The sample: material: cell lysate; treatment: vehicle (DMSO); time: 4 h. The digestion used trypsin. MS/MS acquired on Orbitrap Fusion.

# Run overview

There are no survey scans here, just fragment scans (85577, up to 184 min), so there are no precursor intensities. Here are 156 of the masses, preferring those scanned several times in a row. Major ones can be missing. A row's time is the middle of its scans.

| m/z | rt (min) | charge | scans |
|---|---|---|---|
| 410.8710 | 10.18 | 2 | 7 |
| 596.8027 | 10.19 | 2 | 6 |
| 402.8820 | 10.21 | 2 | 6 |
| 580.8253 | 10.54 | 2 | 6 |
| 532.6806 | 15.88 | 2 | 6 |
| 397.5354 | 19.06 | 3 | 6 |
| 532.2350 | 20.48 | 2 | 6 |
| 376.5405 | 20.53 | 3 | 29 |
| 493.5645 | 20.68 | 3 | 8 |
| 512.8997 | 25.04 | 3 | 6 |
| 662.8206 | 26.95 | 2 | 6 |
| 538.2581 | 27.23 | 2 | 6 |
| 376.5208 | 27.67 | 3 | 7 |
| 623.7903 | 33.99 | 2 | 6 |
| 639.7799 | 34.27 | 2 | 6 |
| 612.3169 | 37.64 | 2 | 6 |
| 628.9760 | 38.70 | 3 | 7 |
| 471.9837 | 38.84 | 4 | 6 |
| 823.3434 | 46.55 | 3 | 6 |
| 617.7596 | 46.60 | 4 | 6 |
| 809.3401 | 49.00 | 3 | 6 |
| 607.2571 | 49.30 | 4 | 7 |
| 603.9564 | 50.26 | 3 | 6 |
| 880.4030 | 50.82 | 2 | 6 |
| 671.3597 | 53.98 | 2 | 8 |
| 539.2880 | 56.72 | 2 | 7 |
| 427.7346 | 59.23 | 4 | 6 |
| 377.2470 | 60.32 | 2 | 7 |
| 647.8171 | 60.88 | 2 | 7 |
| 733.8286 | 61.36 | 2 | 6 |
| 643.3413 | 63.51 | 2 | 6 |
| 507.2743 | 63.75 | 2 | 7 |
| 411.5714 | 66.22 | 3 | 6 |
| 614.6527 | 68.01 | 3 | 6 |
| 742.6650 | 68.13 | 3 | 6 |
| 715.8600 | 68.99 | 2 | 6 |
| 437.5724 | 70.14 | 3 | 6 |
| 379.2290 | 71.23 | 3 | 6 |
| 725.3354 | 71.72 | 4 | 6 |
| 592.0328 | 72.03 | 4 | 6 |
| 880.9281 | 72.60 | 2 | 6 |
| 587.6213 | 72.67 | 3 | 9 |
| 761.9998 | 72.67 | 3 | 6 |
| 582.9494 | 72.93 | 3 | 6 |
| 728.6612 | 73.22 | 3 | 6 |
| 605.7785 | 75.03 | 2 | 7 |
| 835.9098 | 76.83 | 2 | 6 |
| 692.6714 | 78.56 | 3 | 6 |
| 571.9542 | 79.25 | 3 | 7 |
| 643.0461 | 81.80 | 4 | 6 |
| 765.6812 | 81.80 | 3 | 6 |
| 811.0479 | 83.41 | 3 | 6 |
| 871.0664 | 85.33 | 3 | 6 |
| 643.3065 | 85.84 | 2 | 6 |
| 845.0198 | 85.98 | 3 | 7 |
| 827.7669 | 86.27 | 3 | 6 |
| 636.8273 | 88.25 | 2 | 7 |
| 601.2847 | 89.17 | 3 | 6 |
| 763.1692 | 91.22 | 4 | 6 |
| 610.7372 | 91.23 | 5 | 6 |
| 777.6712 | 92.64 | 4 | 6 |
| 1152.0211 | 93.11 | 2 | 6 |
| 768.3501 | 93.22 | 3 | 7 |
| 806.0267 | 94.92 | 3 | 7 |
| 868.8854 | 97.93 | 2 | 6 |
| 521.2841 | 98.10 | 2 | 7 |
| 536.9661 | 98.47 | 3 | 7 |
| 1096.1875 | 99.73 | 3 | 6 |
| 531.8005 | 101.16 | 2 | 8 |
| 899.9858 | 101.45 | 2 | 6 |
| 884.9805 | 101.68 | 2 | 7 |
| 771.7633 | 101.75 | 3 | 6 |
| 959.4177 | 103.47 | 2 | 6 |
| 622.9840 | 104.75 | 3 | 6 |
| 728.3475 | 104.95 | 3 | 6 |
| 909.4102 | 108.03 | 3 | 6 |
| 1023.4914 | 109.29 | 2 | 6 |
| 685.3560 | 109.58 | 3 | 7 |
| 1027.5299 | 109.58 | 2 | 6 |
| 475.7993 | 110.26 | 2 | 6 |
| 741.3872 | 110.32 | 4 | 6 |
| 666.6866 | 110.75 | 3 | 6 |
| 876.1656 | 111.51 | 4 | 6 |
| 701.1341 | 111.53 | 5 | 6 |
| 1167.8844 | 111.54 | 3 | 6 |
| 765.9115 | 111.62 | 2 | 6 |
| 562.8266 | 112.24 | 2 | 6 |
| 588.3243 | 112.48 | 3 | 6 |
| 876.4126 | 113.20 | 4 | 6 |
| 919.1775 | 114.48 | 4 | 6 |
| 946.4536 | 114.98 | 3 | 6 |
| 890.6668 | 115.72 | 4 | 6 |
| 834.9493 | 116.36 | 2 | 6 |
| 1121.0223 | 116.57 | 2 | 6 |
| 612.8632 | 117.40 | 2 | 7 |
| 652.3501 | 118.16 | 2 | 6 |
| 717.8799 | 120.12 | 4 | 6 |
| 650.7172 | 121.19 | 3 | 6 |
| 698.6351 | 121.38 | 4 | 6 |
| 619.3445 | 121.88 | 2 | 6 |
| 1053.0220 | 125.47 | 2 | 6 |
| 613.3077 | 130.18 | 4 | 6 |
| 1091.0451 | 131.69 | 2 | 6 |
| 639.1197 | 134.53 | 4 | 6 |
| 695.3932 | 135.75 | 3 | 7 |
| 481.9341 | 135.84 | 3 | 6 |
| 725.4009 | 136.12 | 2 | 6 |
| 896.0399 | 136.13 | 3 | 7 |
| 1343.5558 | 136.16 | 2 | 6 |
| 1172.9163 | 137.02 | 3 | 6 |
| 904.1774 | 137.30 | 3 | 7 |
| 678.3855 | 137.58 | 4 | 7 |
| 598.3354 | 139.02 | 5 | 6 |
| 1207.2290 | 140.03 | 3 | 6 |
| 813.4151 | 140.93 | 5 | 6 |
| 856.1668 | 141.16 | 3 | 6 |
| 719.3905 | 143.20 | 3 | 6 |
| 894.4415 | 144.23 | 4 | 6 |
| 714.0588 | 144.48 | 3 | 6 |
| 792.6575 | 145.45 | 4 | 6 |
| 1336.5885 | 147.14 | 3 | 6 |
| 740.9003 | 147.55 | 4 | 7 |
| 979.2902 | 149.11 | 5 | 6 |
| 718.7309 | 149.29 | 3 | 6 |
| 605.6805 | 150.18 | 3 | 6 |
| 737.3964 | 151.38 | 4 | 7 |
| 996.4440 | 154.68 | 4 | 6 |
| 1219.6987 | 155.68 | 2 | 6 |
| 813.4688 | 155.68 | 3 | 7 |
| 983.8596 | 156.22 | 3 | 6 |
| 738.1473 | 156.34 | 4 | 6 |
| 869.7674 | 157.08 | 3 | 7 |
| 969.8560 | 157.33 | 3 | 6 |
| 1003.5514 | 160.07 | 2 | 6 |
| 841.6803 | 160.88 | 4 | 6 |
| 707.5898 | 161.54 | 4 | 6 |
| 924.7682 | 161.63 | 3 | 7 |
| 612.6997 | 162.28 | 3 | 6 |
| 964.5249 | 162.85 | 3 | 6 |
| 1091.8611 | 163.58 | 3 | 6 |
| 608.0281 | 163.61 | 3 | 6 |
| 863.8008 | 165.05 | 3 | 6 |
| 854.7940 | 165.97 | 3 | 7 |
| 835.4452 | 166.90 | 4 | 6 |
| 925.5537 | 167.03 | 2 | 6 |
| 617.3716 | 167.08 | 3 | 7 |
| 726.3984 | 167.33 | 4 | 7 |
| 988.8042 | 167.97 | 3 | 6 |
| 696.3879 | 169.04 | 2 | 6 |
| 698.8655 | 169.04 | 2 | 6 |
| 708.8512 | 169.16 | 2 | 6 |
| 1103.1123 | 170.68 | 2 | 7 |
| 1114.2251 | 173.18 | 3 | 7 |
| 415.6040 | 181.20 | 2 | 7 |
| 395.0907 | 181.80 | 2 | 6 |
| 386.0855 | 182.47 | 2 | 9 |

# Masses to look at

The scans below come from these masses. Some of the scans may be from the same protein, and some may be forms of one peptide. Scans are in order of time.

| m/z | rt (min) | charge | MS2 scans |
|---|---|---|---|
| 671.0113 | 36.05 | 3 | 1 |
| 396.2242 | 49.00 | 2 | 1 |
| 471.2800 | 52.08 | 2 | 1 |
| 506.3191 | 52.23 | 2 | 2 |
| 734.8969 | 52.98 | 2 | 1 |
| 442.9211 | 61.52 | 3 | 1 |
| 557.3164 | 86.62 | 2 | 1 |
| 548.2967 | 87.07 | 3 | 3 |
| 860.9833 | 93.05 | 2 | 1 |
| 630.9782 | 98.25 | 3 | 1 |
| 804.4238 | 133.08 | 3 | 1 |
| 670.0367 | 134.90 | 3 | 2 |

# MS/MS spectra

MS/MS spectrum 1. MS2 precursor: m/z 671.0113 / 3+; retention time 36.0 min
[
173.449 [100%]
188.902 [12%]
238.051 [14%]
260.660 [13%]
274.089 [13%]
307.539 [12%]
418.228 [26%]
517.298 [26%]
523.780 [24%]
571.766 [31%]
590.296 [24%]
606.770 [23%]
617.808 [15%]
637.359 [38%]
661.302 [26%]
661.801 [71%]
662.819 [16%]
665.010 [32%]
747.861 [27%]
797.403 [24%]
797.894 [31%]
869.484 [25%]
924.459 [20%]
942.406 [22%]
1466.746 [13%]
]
Fragment annotation: no ion series assigned
ID: no peptide assigned

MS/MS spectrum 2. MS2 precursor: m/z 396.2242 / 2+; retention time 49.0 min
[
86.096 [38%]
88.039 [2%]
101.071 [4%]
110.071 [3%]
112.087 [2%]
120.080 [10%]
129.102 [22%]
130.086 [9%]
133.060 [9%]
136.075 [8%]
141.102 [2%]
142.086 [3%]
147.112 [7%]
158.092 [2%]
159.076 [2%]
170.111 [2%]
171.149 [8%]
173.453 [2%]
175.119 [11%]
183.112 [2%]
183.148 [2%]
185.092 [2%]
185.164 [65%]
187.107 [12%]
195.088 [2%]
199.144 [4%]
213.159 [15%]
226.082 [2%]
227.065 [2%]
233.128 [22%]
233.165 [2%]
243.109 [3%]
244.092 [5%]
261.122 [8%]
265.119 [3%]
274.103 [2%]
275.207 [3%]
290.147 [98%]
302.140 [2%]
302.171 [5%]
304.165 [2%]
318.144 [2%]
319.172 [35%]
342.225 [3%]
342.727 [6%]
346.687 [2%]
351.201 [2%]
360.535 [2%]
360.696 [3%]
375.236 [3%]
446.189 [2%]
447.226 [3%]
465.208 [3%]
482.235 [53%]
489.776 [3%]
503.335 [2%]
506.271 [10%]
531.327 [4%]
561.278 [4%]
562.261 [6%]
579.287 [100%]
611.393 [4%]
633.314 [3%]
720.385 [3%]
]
Fragment annotation:
175.12  y1
319.17  y3
482.24  y4
579.29  y5
290.15  y5++
346.69  y6++
213.16  b2
158.09  y1-NH3
465.21  y4-NH3
561.28  y5-H2O
562.26  y5-NH3
185.16  a2
233.13  internal-PY-CO
261.12  internal-PY
318.14  internal-PYG
86.10  L/I immonium
112.09  R-NH3 immonium
136.08  Y immonium
ID: VLPYGSR
Conf.: 85%
Alternatives: -

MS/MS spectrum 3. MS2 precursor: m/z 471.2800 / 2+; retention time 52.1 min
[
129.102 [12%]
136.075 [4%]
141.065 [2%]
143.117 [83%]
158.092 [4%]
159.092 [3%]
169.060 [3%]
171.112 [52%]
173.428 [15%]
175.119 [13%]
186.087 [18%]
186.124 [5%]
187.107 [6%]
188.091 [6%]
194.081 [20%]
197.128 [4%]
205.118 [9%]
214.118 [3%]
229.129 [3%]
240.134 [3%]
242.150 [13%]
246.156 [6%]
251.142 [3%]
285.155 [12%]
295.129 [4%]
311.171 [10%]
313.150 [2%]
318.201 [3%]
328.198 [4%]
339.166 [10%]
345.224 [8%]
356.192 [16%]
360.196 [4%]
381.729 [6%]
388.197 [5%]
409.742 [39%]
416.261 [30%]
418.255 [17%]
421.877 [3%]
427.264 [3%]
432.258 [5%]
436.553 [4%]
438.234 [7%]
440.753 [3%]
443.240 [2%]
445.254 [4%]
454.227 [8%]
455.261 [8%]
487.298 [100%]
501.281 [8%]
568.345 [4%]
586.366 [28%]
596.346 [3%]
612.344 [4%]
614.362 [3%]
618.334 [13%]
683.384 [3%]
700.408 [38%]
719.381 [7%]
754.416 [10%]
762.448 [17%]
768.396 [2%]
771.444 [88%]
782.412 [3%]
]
Fragment annotation:
175.12  y1
246.16  y2
345.22  y3
416.26  y4
487.30  y5
586.37  y6
700.41  y7
771.44  y8
171.11  b2
242.15  b3
356.19  b4
455.26  b5
158.09  y1-NH3
229.13  y2-NH3
328.20  y3-NH3
683.38  y7-NH3
754.42  y8-NH3
339.17  b4-NH3
438.23  b5-NH3
143.12  a2
427.26  a5
186.09  internal-AN
186.12  internal-NV-CO
214.12  internal-NV
285.16  internal-VAN
ID: AVANVAAVAR
Conf.: 99%
Alternatives: -

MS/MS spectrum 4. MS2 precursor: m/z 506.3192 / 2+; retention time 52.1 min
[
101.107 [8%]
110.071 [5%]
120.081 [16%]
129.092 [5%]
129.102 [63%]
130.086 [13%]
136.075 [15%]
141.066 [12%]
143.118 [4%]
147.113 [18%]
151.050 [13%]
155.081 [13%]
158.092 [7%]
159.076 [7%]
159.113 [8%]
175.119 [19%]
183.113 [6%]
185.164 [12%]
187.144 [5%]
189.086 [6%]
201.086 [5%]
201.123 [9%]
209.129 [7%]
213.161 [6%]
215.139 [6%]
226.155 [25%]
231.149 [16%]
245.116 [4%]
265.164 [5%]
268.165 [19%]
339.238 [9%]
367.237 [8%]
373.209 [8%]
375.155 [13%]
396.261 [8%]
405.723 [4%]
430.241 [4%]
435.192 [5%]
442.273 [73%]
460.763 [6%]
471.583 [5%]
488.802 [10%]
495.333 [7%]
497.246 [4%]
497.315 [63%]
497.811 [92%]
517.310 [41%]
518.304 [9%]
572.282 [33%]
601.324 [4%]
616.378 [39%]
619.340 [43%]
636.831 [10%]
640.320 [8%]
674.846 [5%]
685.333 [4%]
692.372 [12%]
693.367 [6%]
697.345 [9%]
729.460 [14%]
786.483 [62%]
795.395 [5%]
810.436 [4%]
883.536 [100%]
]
Fragment annotation:
175.12  y1
517.31  y5
616.38  y6
729.46  y7
786.48  y8
883.54  y9
442.27  y9++
226.16  b2
396.26  b4
495.33  b5
158.09  y1-NH3
209.13  b2-NH3
265.16  b3-H2O
268.17  b6-NH3++
101.11  a1
497.32  parent-H2O++
497.81  parent-NH3++
141.07  internal-GT-H2O
155.08  internal-PG
159.08  internal-GT
185.16  internal-LV-CO
213.16  internal-LV
367.24  internal-PGLV
ID: KPGLVGTALR
Conf.: 99%
Alternatives: -

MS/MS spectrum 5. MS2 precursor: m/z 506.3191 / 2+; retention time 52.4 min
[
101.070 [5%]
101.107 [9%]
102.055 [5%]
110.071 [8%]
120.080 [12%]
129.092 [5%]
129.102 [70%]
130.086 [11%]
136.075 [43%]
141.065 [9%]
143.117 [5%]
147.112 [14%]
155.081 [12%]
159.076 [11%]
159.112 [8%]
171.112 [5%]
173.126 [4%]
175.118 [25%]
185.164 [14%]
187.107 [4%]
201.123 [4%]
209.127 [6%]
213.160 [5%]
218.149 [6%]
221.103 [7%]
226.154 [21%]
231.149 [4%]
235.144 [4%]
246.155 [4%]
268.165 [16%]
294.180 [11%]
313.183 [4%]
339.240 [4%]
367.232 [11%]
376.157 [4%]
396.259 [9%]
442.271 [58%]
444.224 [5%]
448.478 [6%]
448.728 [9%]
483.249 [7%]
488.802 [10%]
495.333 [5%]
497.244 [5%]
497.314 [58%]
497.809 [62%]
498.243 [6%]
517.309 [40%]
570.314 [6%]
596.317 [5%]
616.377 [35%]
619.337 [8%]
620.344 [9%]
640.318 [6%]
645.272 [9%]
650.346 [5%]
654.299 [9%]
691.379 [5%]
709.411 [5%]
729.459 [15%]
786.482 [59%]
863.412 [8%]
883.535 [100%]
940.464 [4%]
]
The same precursor as scan 4 and at about the same time. The peaks in common include scan 4's b5, y1, y5, y6, y7, y8, y9 and y9++.
Fragment annotation:
175.12  y1
517.31  y5
616.38  y6
729.46  y7
786.48  y8
883.54  y9
442.27  y9++
226.15  b2
396.26  b4
495.33  b5
209.13  b2-NH3
268.17  b6-NH3++
101.11  a1
497.31  parent-H2O++
497.81  parent-NH3++
141.07  internal-GT-H2O
143.12  internal-GL-CO
155.08  internal-PG
159.08  internal-GT
171.11  internal-GL
185.16  internal-LV-CO
213.16  internal-LV
367.23  internal-PGLV
ID: KPGLVGTALR
Conf.: 99%
Alternatives: -

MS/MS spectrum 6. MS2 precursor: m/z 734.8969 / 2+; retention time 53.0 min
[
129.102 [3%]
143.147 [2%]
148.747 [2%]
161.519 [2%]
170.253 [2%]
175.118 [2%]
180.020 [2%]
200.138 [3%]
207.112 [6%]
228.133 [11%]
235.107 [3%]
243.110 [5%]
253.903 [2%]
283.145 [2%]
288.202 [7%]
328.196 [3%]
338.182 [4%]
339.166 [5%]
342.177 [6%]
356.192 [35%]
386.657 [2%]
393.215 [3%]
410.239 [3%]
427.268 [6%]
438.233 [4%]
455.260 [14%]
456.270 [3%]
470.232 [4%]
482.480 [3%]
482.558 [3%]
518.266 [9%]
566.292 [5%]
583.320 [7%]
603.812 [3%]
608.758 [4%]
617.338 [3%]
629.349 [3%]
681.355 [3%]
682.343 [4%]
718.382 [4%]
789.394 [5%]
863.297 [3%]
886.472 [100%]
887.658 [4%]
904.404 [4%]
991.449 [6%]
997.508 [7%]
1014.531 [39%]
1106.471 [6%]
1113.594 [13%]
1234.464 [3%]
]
Fragment annotation:
175.12  y1
518.27  y5
617.34  y6
718.38  y7
886.47  y9
1014.53  y10
1113.59  y11
228.13  b2
356.19  b3
455.26  b4
583.32  b5
997.51  y10-NH3
338.18  b3-H2O
339.17  b3-NH3
438.23  b4-NH3
566.29  b5-NH3
200.14  a2
328.20  a3
427.27  a4
243.11  internal-NQ
342.18  internal-NQV
470.23  internal-NQVQ
ID: LNQVQPATVGQASR
Conf.: 99%
Alternatives: -

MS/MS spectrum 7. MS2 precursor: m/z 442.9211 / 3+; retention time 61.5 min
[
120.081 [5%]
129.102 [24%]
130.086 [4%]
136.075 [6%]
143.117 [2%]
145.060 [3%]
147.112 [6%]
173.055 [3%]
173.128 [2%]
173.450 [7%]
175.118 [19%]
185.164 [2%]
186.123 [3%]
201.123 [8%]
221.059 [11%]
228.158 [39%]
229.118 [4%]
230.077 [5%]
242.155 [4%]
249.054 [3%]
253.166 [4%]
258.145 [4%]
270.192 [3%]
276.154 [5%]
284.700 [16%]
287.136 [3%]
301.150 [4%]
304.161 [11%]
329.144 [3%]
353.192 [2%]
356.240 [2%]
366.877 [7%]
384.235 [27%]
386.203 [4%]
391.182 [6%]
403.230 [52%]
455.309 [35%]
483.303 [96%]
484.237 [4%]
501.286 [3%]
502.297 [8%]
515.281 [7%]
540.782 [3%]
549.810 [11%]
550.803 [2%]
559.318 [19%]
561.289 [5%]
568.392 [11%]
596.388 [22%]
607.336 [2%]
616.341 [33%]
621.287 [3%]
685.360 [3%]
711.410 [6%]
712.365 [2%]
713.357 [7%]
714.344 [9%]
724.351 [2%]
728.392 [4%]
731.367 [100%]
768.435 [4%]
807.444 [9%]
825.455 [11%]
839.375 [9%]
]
Fragment annotation:
175.12  y1
403.23  y3
550.80  y9++
607.34  y10++
270.19  y2-H2O
386.20  y3-NH3
ID: LLLRQDNADLR
Conf.: 30%
Alternatives: LLLRQDNADIR 10%

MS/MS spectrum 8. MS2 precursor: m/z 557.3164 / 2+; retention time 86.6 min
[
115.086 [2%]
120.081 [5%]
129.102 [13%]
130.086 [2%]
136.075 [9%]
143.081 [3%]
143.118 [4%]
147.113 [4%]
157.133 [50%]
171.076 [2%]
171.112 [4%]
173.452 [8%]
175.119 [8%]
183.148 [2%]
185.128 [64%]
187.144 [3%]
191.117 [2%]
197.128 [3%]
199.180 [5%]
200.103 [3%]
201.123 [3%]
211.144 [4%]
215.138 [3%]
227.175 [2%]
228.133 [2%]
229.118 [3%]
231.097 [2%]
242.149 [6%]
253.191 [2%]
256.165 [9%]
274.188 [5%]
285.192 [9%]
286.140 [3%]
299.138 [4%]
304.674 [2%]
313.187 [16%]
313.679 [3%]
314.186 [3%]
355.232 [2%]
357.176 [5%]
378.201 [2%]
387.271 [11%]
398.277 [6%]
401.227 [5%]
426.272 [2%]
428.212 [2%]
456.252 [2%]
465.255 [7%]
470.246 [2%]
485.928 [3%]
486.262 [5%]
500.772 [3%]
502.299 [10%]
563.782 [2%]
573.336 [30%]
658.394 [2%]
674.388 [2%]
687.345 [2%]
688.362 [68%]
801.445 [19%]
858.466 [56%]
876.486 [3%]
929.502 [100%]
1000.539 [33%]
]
Fragment annotation:
175.12  y1
274.19  y2
387.27  y3
502.30  y4
573.34  y5
688.36  y6
801.45  y7
401.23  y7++
858.47  y8
929.50  y9
465.26  y9++
1000.54  y10
500.77  y10++
185.13  b2
256.17  b3
313.19  b4
426.27  b5
456.25  y9-H2O++
157.13  a2
285.19  a4
398.28  a5
115.09  internal-AA-CO
143.08  internal-AA
143.12  internal-GL-CO
171.11  internal-GL
200.10  internal-AAG
201.12  internal-LD-CO
229.12  internal-LD
242.15  internal-AGL
286.14  internal-GLD
357.18  internal-AGLD
ID: IAAGLDADLVR
Conf.: 99%
Alternatives: -

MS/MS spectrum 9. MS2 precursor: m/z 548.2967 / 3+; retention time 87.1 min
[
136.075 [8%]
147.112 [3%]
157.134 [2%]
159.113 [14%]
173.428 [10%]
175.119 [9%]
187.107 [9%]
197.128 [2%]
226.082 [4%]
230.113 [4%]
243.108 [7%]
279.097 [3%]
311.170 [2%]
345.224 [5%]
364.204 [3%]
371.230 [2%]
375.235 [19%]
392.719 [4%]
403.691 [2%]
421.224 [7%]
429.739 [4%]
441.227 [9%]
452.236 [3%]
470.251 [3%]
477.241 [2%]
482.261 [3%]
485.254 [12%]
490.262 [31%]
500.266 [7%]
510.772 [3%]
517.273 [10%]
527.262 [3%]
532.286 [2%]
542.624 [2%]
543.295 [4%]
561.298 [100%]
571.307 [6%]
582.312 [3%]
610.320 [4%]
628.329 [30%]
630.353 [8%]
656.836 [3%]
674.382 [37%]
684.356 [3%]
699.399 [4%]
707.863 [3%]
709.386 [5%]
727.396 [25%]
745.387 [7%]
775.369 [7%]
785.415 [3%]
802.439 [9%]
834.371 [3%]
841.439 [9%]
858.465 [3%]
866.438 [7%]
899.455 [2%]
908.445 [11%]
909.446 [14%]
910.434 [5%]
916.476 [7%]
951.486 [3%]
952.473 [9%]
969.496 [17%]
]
Fragment annotation: no ion series assigned
ID: no peptide assigned

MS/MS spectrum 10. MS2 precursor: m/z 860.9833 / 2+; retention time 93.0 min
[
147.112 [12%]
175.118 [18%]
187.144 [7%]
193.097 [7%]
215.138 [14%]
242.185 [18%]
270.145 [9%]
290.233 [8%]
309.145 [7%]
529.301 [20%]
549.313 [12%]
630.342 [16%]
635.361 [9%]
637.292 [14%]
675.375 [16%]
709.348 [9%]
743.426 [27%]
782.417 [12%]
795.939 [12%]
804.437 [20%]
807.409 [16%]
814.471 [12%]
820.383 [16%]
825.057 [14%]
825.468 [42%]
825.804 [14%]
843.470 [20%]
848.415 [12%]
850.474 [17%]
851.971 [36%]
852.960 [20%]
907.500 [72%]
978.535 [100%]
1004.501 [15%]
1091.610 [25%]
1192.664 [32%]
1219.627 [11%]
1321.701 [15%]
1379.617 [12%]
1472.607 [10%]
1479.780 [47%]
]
Fragment annotation:
175.12  y1
549.31  y4
850.47  y7
907.50  y8
978.54  y9
1091.61  y10
1192.66  y11
1321.70  y12
1479.78  y14
804.44  y15++
242.19  b2
529.30  b5
630.34  b6
743.43  b7
814.47  b8
851.97  parent-H2O++
187.14  internal-TI-CO
215.14  internal-TI
ID: LKGTETIAGSTLFLNR
Conf.: 99%
Alternatives: -

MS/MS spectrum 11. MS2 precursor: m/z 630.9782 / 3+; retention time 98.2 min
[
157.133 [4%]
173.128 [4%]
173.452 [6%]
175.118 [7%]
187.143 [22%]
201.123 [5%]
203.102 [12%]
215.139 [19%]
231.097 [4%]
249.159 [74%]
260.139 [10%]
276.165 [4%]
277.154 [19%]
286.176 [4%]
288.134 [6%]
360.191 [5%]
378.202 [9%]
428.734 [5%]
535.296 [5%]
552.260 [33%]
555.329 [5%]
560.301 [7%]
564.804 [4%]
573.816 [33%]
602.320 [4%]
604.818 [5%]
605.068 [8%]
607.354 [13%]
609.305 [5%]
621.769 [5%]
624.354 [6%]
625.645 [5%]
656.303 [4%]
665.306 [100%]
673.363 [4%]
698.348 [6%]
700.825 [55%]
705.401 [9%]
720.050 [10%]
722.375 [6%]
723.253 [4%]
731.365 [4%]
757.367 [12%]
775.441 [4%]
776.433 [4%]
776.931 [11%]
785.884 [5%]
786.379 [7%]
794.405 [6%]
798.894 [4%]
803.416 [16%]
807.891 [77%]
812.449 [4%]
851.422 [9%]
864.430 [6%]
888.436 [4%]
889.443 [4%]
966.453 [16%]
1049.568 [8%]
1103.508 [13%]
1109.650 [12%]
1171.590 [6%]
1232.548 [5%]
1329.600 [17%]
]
Fragment annotation:
175.12  y1
276.17  y2
607.35  y5
722.38  y6
851.42  y7
966.45  y8
1103.51  y9
552.26  y9++
1232.55  y10
1329.60  y11
665.31  y11++
700.83  y12++
757.37  y13++
807.89  y14++
864.43  y15++
277.15  b2
378.20  b3
656.30  y11-H2O++
360.19  b3-H2O
249.16  a2
187.14  internal-IT-CO
215.14  internal-IT
286.18  internal-TLA
723.25  internal-PEHDED
ID: YITLAPEHDEDFALTR
Conf.: 99%
Alternatives: -

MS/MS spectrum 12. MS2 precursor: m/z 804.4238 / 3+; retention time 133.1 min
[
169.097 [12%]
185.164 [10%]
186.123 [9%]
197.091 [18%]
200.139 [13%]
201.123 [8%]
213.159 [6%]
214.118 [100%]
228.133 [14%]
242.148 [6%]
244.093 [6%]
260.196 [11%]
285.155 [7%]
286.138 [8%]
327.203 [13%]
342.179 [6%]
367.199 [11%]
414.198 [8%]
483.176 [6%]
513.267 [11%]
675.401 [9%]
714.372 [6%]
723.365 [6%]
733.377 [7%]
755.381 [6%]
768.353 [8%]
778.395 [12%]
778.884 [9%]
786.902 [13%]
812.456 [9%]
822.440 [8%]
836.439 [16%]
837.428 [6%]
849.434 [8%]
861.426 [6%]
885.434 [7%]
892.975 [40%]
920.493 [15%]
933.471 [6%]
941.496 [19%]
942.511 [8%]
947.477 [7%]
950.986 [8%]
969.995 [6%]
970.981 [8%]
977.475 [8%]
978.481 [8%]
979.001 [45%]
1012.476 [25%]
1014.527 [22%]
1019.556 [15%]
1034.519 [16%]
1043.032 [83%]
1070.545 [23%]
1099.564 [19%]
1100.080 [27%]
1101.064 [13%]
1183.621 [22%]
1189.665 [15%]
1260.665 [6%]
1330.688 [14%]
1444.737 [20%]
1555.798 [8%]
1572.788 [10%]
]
Fragment annotation:
260.20  y2
675.40  y6
812.46  y7
941.50  y8
1070.55  y9
1183.62  y10
1330.69  y11
1444.74  y12
1572.79  y13
786.90  y13++
836.44  y14++
892.98  y15++
979.00  y17++
1014.53  y18++
1043.03  y19++
1099.56  y20++
214.12  b2
327.20  b3
714.37  y12-NH3++
1555.80  y13-NH3
778.40  y13-NH3++
970.00  y17-H2O++
1034.52  y19-NH3++
197.09  b2-NH3
367.20  b4-NH3
723.37  b8-NH3
822.44  b9-NH3
186.12  a2
185.16  internal-LV-CO
200.14  internal-NI-CO
213.16  internal-LV
228.13  internal-NI
242.15  internal-IGA
244.09  internal-AGD
285.16  internal-NIG
286.14  internal-GDL
342.18  internal-VQN
ID: VNIGAGDLVQNFLEEHNSTLLK
Conf.: 99%
Alternatives: -

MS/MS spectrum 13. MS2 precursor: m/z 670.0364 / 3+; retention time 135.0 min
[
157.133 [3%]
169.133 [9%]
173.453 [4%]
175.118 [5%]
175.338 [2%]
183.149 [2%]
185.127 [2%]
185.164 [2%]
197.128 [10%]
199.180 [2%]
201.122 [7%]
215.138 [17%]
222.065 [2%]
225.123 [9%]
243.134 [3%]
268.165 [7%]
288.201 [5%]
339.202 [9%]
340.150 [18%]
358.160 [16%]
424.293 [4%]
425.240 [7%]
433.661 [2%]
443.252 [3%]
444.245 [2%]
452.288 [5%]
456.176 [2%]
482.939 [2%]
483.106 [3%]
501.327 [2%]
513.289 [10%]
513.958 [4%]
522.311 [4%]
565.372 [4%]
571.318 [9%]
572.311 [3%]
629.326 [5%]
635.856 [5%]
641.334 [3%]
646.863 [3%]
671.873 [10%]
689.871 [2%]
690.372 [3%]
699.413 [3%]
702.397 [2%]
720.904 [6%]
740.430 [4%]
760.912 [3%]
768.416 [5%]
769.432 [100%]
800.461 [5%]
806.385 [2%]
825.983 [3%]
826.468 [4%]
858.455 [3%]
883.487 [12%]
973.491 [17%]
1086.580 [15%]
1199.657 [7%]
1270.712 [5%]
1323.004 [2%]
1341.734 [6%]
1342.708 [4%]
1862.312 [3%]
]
Fragment annotation: no ion series assigned
ID: no peptide assigned

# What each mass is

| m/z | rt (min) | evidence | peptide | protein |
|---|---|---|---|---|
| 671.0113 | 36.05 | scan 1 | unknown | - |
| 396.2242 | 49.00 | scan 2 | VLPYGSR | nagA |
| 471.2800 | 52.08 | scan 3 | AVANVAAVAR | nagA |
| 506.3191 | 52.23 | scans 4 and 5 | KPGLVGTALR | nagA |
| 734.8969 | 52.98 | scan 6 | LNQVQPATVGQASR | mnmG |
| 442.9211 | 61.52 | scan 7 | LLLRQDNADLR (only a guess) | mnmG, if the peptide is right |
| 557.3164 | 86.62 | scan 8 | IAAGLDADLVR | nagA |
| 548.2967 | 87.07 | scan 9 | unknown | - |
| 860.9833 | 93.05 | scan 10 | LKGTETIAGSTLFLNR | nagA |
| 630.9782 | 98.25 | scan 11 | YITLAPEHDEDFALTR | nagA |
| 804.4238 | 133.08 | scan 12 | VNIGAGDLVQNFLEEHNSTLLK | mnmG |
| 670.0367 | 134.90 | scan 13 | unknown | - |

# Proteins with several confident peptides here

- Scans 2, 3, 4, 5, 8, 10 and 11: 6 peptides of N-acetylglucosamine-6-phosphate deacetylase (nagA, C0D3R8, [Clostridium] asparagiforme). These scans cover residues 29-35, 101-110, 162-177, 223-232, 299-314 and 351-361 of its 379 residues.
- Scans 6 and 12: 2 peptides of tRNA uridine 5-carboxymethylaminomethyl modification enzyme MnmG (mnmG, C0CT10, [Clostridium] asparagiforme). These scans cover residues 485-506 and 591-604 of its 632 residues. Scan 7 may belong here too.